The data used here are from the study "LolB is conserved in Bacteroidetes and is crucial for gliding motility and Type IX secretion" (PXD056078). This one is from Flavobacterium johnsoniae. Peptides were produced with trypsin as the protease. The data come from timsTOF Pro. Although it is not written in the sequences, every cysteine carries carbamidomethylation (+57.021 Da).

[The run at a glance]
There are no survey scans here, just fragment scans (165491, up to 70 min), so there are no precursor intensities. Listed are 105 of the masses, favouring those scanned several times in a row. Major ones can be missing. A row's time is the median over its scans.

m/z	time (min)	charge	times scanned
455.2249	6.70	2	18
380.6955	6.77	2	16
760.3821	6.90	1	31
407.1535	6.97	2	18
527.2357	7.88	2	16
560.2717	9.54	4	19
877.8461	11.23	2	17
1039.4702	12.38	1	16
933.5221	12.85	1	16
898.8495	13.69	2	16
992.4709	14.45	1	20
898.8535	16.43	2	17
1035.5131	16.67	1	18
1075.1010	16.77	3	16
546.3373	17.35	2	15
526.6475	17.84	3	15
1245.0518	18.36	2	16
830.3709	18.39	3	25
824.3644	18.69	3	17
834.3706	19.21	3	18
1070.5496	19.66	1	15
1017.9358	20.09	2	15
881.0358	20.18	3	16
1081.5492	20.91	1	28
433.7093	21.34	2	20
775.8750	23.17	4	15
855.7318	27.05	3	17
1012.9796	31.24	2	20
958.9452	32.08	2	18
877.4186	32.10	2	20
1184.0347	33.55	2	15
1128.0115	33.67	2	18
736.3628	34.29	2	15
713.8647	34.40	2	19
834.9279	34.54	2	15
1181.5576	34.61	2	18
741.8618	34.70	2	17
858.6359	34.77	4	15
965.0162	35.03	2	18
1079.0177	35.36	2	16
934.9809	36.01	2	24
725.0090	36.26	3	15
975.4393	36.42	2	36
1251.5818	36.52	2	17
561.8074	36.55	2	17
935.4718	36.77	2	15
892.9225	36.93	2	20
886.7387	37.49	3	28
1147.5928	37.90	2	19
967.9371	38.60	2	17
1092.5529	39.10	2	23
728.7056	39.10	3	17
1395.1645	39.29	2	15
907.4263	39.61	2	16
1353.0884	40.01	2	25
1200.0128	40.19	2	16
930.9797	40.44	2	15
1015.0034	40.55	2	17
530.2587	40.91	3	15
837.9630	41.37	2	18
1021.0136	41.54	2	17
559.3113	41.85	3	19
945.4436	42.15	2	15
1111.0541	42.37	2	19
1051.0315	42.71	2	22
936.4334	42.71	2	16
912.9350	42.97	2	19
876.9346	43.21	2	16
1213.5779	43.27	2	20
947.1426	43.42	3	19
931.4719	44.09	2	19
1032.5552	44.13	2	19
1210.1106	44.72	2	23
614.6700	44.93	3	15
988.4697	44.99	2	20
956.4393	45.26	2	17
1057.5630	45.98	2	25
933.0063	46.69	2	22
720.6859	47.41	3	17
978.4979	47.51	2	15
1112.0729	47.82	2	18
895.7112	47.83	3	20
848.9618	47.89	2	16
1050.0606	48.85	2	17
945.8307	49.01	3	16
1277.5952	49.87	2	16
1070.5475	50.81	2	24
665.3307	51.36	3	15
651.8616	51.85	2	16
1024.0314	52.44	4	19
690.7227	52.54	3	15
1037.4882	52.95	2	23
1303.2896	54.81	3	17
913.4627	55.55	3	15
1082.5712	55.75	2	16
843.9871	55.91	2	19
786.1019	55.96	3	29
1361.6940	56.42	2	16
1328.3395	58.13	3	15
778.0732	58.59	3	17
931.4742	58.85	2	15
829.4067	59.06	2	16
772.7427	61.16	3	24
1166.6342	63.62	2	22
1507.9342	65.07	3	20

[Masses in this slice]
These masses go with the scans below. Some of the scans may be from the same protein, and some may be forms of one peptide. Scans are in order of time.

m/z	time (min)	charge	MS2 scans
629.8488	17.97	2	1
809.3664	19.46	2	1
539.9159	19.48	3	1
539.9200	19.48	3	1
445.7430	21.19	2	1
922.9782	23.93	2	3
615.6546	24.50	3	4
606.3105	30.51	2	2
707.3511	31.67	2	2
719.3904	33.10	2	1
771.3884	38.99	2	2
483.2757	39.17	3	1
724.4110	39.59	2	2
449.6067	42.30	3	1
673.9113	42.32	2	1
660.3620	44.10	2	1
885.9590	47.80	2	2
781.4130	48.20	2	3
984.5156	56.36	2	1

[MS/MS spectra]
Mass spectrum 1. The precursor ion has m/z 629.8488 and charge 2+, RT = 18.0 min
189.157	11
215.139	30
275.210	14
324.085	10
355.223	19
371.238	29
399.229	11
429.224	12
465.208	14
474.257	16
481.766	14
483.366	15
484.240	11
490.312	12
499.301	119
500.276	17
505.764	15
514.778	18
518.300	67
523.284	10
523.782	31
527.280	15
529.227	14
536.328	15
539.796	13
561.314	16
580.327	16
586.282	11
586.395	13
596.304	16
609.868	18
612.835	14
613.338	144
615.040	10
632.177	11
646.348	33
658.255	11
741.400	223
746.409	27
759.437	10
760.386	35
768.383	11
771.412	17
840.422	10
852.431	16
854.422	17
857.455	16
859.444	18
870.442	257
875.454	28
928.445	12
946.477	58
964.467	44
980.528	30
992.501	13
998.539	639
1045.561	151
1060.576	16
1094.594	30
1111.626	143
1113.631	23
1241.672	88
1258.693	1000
Possible peptides:
1. FLKEQNPNIR, very high
Source protein: Cystathionine beta-synthase (SAMN05444388_105302, A0A1M7BDV7)
Peaks accounted for:
371.238  b3-H2O
429.224  b7 2+
499.301  y4
518.300  b4
596.304  y5-NH3
613.338  y5
646.348  b5
741.400  y6
760.386  b6
840.422  b7-NH3
852.431  y7-H2O
857.455  b7
870.442  y7
980.528  y8-H2O
998.539  y8
1094.594  y9-NH3
1111.626  y9
1258.693  prec

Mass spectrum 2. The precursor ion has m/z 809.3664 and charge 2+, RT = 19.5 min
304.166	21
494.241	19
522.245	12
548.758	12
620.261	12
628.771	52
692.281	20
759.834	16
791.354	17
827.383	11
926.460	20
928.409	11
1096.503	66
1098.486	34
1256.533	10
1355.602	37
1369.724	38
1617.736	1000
Possible peptides:
1. VYVCPAHVSADDER, very high
Source protein: Cystathionine beta-synthase (SAMN05444388_105302, A0A1M7BDV7)
Peaks accounted for:
304.166  y2
494.241  a4
522.245  b4
548.758  y10 2+
620.261  y11-NH3 2+
628.771  y11 2+
692.281  y6
759.834  y13 2+
791.354  y7
827.383  b7
926.460  b8
928.409  y8
1096.503  y10
1256.533  y11
1355.602  y12
1617.736  prec

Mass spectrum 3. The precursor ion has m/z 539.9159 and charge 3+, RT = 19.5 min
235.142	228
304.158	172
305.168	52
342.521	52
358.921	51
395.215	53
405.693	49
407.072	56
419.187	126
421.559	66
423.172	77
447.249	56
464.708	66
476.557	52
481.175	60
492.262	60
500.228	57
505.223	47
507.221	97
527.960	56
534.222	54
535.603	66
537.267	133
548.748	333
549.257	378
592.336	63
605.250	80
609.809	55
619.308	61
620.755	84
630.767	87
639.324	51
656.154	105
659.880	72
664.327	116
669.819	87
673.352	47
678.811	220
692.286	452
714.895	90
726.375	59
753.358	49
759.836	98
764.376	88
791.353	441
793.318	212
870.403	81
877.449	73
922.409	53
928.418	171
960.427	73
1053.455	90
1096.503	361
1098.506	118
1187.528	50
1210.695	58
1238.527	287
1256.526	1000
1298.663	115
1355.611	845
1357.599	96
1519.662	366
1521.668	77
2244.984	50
The same neutral mass as scan 2, in a different charge state and at about the same time. Recurring here: that scan's y6, y7, y8, y10, y10 2+, y11, y12 and y13 2+.
Possible peptides:
1. VYVCPAHVSADDER, very high
Source protein: Cystathionine beta-synthase (SAMN05444388_105302, A0A1M7BDV7)
Peaks accounted for:
235.142  a2
304.158  y2
419.187  y3
423.172  YVC internal
464.708  y8 2+
500.228  y9 2+
534.222  y4
548.748  y10 2+
605.250  y5
692.286  y6
759.836  y13 2+
791.353  y7
928.418  y8
1096.503  y10
1238.527  y11-H2O
1256.526  y11
1355.611  y12

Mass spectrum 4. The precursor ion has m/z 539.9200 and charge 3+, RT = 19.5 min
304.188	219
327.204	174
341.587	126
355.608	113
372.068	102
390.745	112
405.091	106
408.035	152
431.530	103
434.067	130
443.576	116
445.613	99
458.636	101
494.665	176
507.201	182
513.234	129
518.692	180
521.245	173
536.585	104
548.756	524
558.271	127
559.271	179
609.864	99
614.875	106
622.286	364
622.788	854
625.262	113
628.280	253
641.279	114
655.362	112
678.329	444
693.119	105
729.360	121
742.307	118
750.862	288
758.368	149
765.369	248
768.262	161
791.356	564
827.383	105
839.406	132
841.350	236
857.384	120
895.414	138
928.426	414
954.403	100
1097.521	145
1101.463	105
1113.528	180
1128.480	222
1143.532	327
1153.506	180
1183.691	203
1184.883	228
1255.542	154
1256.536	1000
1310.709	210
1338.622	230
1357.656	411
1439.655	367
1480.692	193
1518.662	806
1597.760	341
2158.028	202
The same precursor as scan 3 and at about the same time. Recurring here: scan 3's y7, y8, y10 2+ and y11.
Possible peptides:
1. VYVCPAHVSADDER, high
Source protein: Cystathionine beta-synthase (SAMN05444388_105302, A0A1M7BDV7)
Peaks accounted for:
548.756  y10 2+
791.356  y7
827.383  b7
928.426  y8
1256.536  y11
1518.662  y13

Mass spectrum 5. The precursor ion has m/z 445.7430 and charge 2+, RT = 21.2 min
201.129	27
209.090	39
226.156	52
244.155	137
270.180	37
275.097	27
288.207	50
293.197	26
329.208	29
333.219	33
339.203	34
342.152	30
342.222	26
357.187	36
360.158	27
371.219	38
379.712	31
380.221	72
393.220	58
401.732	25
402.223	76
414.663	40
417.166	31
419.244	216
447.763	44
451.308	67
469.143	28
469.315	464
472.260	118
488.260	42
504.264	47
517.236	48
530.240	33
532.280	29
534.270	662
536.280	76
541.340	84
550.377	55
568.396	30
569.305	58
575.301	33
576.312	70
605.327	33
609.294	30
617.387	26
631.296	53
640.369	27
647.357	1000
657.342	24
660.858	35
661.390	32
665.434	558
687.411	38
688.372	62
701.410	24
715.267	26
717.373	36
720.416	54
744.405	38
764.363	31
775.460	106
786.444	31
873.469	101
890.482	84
Possible peptides:
1. DKIDMLR, very high
Source protein: Cystathionine beta-synthase (SAMN05444388_105302, A0A1M7BDV7)
Peaks accounted for:
288.207  y2
339.203  b3-H2O
360.158  IDM internal
379.712  y6-NH3 2+
402.223  y3-NH3
419.244  y3
517.236  y4-NH3
534.270  y4
647.357  y5
775.460  y6
890.482  prec

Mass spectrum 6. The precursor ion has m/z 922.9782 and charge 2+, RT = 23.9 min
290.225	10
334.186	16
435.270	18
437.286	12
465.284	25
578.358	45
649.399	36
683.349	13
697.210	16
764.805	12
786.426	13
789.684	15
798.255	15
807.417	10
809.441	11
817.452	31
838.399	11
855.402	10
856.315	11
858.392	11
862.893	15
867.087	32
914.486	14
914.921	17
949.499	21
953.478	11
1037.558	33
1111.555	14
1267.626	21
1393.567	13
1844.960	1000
Possible peptides:
1. ITHLIACSGTGGTISGTAK, high
Source protein: Cystathionine beta-synthase (SAMN05444388_105302, A0A1M7BDV7)
Peaks accounted for:
334.186  b3-H2O
437.286  a4
465.284  b4
578.358  b5
649.399  b6
807.417  y17-NH3 2+
809.441  b7
949.499  y11
953.478  b9
1111.555  b11
1844.960  prec

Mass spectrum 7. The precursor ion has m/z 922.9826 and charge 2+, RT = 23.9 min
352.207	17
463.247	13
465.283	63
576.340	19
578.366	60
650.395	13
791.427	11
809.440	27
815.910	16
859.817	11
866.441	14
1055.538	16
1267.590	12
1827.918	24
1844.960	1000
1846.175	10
Same precursor as scan 6 and at about the same time. The peaks in common include that scan's b4, b5 and b7.
Possible peptides:
1. ITHLIACSGTGGTISGTAK, high
Source protein: Cystathionine beta-synthase (SAMN05444388_105302, A0A1M7BDV7)
Peaks accounted for:
463.247  y5
465.283  b4
576.340  y6
578.366  b5
791.427  y9
809.440  b7
815.910  y17 2+
866.441  y18 2+
1267.590  y14
1844.960  prec

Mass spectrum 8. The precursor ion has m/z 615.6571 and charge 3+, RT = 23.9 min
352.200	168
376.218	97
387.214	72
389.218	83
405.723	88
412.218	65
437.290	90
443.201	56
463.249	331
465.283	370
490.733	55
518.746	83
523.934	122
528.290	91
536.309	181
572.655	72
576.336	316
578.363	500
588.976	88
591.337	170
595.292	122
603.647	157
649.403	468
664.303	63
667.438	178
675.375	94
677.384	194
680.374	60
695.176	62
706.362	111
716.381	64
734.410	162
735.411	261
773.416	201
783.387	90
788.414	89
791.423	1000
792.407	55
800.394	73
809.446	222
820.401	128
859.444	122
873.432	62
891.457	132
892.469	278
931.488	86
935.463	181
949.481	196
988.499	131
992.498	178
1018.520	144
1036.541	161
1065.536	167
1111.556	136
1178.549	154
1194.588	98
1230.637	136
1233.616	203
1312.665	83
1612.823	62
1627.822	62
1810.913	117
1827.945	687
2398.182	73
Same neutral mass as scan 7, in a different charge state and at about the same time. Shared peaks include scan 7's b4, b5, b7, y5, y6 and y9.
Possible peptides:
1. ITHLIACSGTGGTISGTAK, very high
Source protein: Cystathionine beta-synthase (SAMN05444388_105302, A0A1M7BDV7)
Peaks accounted for:
352.200  b3
376.218  y4
387.214  y9-H2O 2+
437.290  a4
463.249  y5
465.283  b4
576.336  y6
578.363  b5
649.403  b6
677.384  y7
716.381  y8-H2O
734.410  y8
773.416  y9-H2O
791.423  y9
809.446  b7
892.469  y10
931.488  y11-H2O
935.463  b9-H2O
949.481  y11
1018.520  y12-H2O
1036.541  y12
1111.556  b11
1178.549  y13-H2O
1612.823  y17-H2O
1627.822  b17

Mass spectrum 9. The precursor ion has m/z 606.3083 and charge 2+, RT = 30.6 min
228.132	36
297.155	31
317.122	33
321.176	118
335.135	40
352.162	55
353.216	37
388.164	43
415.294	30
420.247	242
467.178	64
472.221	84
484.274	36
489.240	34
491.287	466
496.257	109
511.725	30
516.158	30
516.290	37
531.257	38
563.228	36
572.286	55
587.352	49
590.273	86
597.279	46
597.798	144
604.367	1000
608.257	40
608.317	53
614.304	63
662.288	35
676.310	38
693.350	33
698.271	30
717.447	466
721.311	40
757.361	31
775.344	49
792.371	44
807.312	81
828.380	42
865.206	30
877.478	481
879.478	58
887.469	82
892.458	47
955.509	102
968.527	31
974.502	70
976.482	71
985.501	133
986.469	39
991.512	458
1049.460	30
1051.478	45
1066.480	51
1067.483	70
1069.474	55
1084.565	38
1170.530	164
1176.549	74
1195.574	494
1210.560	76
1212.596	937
Possible peptides:
1. GYNCILAVSSK, very high
Source protein: Cystathionine beta-synthase (SAMN05444388_105302, A0A1M7BDV7)
Peaks accounted for:
317.122  b3-H2O
321.176  y3
335.135  b3
388.164  NCI internal
420.247  y4
491.287  y5
496.257  y9 2+
597.798  prec-NH3 2+
604.367  y6
608.257  b5
717.447  y7
775.344  b7-NH3
792.371  b7
877.478  y8
974.502  y9-NH3
991.512  y9

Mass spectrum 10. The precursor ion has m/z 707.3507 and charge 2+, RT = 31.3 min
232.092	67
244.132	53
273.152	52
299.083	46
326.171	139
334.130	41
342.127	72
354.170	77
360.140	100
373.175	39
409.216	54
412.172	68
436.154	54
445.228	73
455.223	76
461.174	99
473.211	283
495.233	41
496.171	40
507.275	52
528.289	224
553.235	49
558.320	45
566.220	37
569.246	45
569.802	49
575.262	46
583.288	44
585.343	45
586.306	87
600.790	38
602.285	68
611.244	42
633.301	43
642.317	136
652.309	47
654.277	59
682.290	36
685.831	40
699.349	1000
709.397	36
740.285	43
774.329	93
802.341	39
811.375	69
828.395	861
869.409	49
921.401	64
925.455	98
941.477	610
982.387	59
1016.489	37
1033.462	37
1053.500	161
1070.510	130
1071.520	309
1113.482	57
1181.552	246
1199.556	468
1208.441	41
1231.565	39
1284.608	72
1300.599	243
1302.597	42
Possible peptides:
1. ITEELEGNFYAK, very high
Source protein: Cystathionine beta-synthase (SAMN05444388_105302, A0A1M7BDV7)
Peaks accounted for:
326.171  b3-H2O
342.127  TEE-H2O internal
360.140  TEE internal
528.289  y4
586.306  b5
642.317  y5
699.349  y6
811.375  y7-NH3
828.395  y7
941.477  y8
1053.500  y9-NH3
1070.510  y9
1181.552  y10-H2O
1199.556  y10
1300.599  y11

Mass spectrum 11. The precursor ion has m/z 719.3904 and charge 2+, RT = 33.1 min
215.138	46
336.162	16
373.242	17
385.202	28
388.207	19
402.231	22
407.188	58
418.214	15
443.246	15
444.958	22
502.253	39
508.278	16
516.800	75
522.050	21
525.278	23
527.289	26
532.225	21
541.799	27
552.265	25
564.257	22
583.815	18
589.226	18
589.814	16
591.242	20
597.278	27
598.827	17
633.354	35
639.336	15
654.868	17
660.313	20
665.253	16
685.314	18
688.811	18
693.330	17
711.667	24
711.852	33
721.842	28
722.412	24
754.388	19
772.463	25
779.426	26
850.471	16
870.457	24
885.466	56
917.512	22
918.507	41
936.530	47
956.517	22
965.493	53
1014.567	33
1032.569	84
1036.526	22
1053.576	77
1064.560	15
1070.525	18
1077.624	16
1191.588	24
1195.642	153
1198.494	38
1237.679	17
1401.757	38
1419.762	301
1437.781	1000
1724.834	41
Possible peptides:
1. EIYPYRIEGLGK, high
Source protein: Cystathionine beta-synthase (SAMN05444388_105302, A0A1M7BDV7)
Peaks accounted for:
215.138  a2
508.278  y9-NH3 2+
516.800  y9 2+
589.814  y10-NH3 2+
654.868  y11 2+
772.463  y7
917.512  y8-H2O
918.507  y8-NH3
1014.567  y9-H2O
1032.569  y9
1064.560  b8
1195.642  y10

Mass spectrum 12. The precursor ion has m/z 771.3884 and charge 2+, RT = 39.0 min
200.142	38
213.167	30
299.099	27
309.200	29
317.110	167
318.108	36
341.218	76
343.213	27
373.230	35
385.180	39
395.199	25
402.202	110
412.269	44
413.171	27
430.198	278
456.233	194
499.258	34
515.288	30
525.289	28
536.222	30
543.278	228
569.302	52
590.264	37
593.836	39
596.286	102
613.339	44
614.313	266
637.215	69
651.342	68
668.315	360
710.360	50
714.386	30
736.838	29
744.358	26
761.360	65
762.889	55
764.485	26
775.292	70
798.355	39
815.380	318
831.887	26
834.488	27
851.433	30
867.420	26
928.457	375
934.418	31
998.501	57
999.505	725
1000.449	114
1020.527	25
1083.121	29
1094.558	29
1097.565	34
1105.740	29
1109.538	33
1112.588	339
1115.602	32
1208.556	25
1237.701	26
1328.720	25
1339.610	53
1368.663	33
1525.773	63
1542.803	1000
Possible peptides:
1. DSNIIAIFPDHGSR, very high
Source protein: Cystathionine beta-synthase (SAMN05444388_105302, A0A1M7BDV7)
Peaks accounted for:
299.099  b3-H2O
317.110  b3
341.218  NII internal
402.202  a4
413.171  b4-NH3
430.198  b4
456.233  y4
543.278  b5
613.339  y11 2+
614.313  b6
668.315  y6
798.355  y7-NH3
815.380  y7
928.457  y8
999.505  y9
1112.588  y10

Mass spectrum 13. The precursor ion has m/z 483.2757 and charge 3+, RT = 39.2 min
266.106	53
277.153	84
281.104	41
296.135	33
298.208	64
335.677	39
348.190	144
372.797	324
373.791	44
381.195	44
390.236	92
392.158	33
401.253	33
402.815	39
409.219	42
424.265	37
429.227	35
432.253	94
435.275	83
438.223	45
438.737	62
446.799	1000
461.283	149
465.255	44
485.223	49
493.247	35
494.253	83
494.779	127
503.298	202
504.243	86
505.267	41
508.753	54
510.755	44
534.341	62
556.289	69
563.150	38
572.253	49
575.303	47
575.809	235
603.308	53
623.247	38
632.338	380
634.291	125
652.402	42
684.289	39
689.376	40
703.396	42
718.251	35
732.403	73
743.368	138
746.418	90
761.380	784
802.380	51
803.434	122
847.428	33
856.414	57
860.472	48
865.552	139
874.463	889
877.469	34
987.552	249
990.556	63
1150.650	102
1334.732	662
Possible peptides:
1. IALYIIEEAERK, very high
Source protein: Cystathionine beta-synthase (SAMN05444388_105302, A0A1M7BDV7)
Peaks accounted for:
277.153  LY internal
298.208  b3
348.190  ALY internal
381.195  y6 2+
429.227  y7-NH3 2+
432.253  y3
461.283  b4
503.298  y4
575.809  y9 2+
632.338  y5
743.368  y6-H2O
761.380  y6
874.463  y7
987.552  y8
1334.732  y11

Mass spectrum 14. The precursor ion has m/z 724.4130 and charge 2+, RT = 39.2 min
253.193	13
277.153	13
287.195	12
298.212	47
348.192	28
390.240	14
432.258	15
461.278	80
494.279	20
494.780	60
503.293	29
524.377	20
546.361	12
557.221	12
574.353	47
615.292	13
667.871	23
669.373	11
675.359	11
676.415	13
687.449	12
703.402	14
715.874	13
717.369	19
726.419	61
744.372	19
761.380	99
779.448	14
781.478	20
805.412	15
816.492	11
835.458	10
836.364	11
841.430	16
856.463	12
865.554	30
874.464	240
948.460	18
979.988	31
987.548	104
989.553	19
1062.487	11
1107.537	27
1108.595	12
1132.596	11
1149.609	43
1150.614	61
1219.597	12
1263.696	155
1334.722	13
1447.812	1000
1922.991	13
The same neutral mass as scan 13, in a different charge state and at about the same time. Shared peaks include that scan's b3, b4, y3, y4, y6, y7, y8 and y11.
Possible peptides:
1. IALYIIEEAERK, very high
Source protein: Cystathionine beta-synthase (SAMN05444388_105302, A0A1M7BDV7)
Peaks accounted for:
298.212  b3
348.192  ALY internal
390.240  LYI internal
432.258  y3
461.278  b4
494.279  y8 2+
503.293  y4
574.353  b5
667.871  y11 2+
687.449  b6
761.380  y6
816.492  b7
856.463  y7-H2O
874.464  y7
987.548  y8
1132.596  y9-H2O
1150.614  y9
1263.696  y10
1334.722  y11
1447.812  prec

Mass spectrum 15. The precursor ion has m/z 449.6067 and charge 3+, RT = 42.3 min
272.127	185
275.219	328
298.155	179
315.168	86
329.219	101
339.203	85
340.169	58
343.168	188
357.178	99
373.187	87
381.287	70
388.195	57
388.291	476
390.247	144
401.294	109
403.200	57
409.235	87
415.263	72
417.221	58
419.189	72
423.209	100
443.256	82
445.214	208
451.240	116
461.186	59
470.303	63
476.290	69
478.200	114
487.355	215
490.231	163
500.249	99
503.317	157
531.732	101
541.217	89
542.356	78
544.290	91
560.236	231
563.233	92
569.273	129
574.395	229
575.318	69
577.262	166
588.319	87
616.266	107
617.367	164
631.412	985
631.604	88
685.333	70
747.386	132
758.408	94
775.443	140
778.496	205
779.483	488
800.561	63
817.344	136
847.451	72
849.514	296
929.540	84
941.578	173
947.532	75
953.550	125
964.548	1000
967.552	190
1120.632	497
Possible peptides:
1. ILGVDAFGSVLKK, very high
Source protein: Cystathionine beta-synthase (SAMN05444388_105302, A0A1M7BDV7)
Peaks accounted for:
388.291  y3
487.355  y4
574.395  y5
617.367  y12 2+
631.412  y6
778.496  y7
849.514  y8
947.532  y9-NH3
964.548  y9
1120.632  y11

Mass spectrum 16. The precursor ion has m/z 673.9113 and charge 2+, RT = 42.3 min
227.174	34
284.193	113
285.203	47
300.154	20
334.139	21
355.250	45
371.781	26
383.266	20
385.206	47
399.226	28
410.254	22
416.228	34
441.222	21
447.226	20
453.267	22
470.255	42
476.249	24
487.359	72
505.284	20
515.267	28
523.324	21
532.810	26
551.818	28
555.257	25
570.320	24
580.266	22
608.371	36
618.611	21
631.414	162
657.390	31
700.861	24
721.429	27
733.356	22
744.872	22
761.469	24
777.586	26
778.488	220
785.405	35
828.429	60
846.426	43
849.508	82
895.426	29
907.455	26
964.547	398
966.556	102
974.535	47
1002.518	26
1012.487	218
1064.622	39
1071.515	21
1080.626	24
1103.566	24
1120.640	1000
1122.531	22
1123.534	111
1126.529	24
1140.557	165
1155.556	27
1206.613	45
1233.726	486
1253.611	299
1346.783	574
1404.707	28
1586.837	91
Same neutral mass as scan 15, at another charge and at about the same time. Shared peaks include scan 15's y4, y6, y7, y8, y9 and y11.
Possible peptides:
1. ILGVDAFGSVLKK, very high
Source protein: Cystathionine beta-synthase (SAMN05444388_105302, A0A1M7BDV7)
Peaks accounted for:
227.174  b2
284.193  b3
334.139  DAF internal
383.266  b4
385.206  LGVD internal
487.359  y4
551.818  y11-H2O 2+
631.414  y6
761.469  y7-NH3
778.488  y7
849.508  y8
964.547  y9
1120.640  y11
1233.726  y12

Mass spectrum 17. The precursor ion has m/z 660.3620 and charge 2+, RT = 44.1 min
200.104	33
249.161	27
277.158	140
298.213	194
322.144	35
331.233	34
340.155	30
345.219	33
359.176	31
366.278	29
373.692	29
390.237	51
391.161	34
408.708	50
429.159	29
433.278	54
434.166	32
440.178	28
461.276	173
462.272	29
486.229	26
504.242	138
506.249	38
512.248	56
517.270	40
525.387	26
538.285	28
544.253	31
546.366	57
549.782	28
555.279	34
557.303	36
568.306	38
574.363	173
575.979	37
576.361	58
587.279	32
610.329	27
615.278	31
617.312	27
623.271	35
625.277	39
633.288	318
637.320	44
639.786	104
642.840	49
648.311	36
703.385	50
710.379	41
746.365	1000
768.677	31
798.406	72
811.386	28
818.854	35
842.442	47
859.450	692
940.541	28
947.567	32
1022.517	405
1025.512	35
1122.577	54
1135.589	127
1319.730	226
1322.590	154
Against scan 13, the neutral mass is about 128.10 Da lighter. Recurring here: scan 13's b3 and b4. Moved by the same mass: that scan's y5 to 504.242 (y4 here), y6 to 633.288 (y5 here), y7 to 746.365 (y6 here), y8 to 859.450 (y7 here).
Possible peptides:
1. IALYIIEEAER, very high
Source protein: Cystathionine beta-synthase (SAMN05444388_105302, A0A1M7BDV7)
Peaks accounted for:
298.213  b3
373.692  y6 2+
390.237  LYI internal
461.276  b4
486.229  y4-H2O
504.242  y4
546.366  a5
568.306  y9 2+
574.363  b5
615.278  y5-H2O
633.288  y5
746.365  y6
842.442  y7-NH3
859.450  y7
1022.517  y8
1135.589  y9
1319.730  prec

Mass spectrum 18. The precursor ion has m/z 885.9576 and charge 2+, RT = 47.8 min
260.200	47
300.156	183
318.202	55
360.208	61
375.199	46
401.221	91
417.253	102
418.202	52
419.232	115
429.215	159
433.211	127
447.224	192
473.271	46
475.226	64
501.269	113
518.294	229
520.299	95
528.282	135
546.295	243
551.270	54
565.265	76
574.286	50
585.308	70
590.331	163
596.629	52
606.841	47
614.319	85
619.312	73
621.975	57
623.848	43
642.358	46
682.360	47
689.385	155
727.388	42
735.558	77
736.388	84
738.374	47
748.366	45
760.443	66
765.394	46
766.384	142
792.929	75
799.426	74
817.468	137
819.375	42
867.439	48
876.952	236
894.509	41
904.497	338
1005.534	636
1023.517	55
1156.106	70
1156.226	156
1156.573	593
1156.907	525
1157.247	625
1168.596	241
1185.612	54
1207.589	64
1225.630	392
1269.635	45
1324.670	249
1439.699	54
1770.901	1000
Possible peptides:
1. EGLFVGYTSGAVMQAIK, very high
Source protein: Cystathionine beta-synthase (SAMN05444388_105302, A0A1M7BDV7)
Peaks accounted for:
260.200  y2
300.156  b3
417.253  GLFV internal
419.232  a4
429.215  b4-H2O
447.224  b4
528.282  b5-H2O
546.295  b5
585.308  b6-H2O
590.331  y5
727.388  y14-H2O 2+
736.388  y14 2+
748.366  b7-H2O
760.443  y7
766.384  b7
792.929  y15 2+
817.468  y8
867.439  b8
876.952  prec-H2O 2+
904.497  y9
1005.534  y10
1168.596  y11
1225.630  y12
1324.670  y13

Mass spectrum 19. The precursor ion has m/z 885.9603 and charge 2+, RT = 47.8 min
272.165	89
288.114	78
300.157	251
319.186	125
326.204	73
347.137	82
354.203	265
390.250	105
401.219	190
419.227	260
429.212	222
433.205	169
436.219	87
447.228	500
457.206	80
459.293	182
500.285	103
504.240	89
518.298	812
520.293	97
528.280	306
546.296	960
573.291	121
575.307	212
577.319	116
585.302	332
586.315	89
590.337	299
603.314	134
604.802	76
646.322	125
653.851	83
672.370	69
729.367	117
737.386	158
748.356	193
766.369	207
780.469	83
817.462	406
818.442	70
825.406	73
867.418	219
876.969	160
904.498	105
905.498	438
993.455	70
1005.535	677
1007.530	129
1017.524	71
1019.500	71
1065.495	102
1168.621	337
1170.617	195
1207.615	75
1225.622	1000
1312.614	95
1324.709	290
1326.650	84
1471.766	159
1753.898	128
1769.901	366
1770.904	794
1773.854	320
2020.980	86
The same precursor as scan 18 and at about the same time. Shared peaks include that scan's b5, b7, y5, y8, y9, y10, y11 and y12.
Possible peptides:
1. EGLFVGYTSGAVMQAIK, very high
Source protein: Cystathionine beta-synthase (SAMN05444388_105302, A0A1M7BDV7)
Peaks accounted for:
272.165  a3
300.157  b3
419.227  a4
429.212  b4-H2O
447.228  b4
459.293  y4
518.298  a5
528.280  b5-H2O
546.296  b5
585.302  b6-H2O
590.337  y5
603.314  b6
604.802  y12-NH3 2+
653.851  y13-H2O 2+
672.370  y6-NH3
748.356  b7-H2O
766.369  b7
817.462  y8
867.418  b8
876.969  prec-H2O 2+
904.498  y9
993.455  b10-H2O
1005.535  y10
1168.621  y11
1207.615  y12-H2O
1225.622  y12
1312.614  b13
1324.709  y13
1471.766  y14
1770.904  prec

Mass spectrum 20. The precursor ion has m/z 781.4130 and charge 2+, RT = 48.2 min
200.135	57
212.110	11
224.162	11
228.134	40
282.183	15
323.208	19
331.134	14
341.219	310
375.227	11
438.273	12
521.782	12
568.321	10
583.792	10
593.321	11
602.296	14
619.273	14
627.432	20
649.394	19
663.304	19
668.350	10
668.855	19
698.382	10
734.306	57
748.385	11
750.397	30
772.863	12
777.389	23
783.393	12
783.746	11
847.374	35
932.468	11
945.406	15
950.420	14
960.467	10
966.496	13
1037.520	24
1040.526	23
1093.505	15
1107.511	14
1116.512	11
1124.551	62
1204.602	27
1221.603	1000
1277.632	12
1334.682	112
Possible peptides:
1. NLIPSATDFDIIDK, very high
Source protein: Cystathionine beta-synthase (SAMN05444388_105302, A0A1M7BDV7)
Peaks accounted for:
228.134  b2
323.208  b3-H2O
341.219  b3
375.227  y3
438.273  b4
602.296  y11-H2O 2+
619.273  PSATDF internal
750.397  y6
966.496  y8
1037.520  y9
1107.511  y10-NH3
1124.551  y10
1221.603  y11
1334.682  y12

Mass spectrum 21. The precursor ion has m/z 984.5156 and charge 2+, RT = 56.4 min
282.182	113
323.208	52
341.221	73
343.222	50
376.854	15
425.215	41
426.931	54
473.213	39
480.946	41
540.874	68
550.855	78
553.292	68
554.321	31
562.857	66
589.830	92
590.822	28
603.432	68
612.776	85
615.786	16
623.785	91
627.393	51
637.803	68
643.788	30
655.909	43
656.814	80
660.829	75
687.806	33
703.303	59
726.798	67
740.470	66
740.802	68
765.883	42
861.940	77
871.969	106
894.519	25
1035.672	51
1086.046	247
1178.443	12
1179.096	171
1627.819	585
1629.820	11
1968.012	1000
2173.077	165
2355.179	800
Possible peptides:
1. NLIPSATDFDIIDKFMK, high
Source protein: Cystathionine beta-synthase (SAMN05444388_105302, A0A1M7BDV7)
Peaks accounted for:
323.208  b3-H2O
341.221  b3
765.883  y13 2+
861.940  y15-H2O 2+
894.519  y7
1627.819  y14

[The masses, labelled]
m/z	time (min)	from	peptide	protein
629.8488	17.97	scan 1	FLKEQNPNIR	Cystathionine beta-synthase (A0A1M7BDV7)
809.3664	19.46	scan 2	VYVCPAHVSADDER	Cystathionine beta-synthase (A0A1M7BDV7)
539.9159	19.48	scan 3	VYVCPAHVSADDER	Cystathionine beta-synthase (A0A1M7BDV7)
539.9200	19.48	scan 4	VYVCPAHVSADDER	Cystathionine beta-synthase (A0A1M7BDV7)
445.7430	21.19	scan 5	DKIDMLR	Cystathionine beta-synthase (A0A1M7BDV7)
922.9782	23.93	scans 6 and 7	ITHLIACSGTGGTISGTAK	Cystathionine beta-synthase (A0A1M7BDV7)
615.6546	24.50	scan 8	ITHLIACSGTGGTISGTAK	Cystathionine beta-synthase (A0A1M7BDV7)
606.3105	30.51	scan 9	GYNCILAVSSK	Cystathionine beta-synthase (A0A1M7BDV7)
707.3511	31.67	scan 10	ITEELEGNFYAK	Cystathionine beta-synthase (A0A1M7BDV7)
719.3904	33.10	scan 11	EIYPYRIEGLGK	Cystathionine beta-synthase (A0A1M7BDV7)
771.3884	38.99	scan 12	DSNIIAIFPDHGSR	Cystathionine beta-synthase (A0A1M7BDV7)
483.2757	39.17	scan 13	IALYIIEEAERK	Cystathionine beta-synthase (A0A1M7BDV7)
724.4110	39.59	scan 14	IALYIIEEAERK	Cystathionine beta-synthase (A0A1M7BDV7)
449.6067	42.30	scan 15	ILGVDAFGSVLKK	Cystathionine beta-synthase (A0A1M7BDV7)
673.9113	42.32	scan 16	ILGVDAFGSVLKK	Cystathionine beta-synthase (A0A1M7BDV7)
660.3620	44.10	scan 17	IALYIIEEAER	Cystathionine beta-synthase (A0A1M7BDV7)
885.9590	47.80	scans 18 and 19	EGLFVGYTSGAVMQAIK	Cystathionine beta-synthase (A0A1M7BDV7)
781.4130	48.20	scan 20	NLIPSATDFDIIDK	Cystathionine beta-synthase (A0A1M7BDV7)
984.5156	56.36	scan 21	NLIPSATDFDIIDKFMK	Cystathionine beta-synthase (A0A1M7BDV7)

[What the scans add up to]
- Scans 1, 2, 3, 4, 5, 6, 7, 8, 9, 10, 11, 12, 13, 14, 15, 16, 17, 18, 19, 20 and 21: 14 peptides of Cystathionine beta-synthase (SAMN05444388_105302, A0A1M7BDV7). These scans cover residues 26-37, 51-62, 91-101, 105-111, 117-130, 177-218, 229-257, 274-290 and 301-314 of its 346 residues.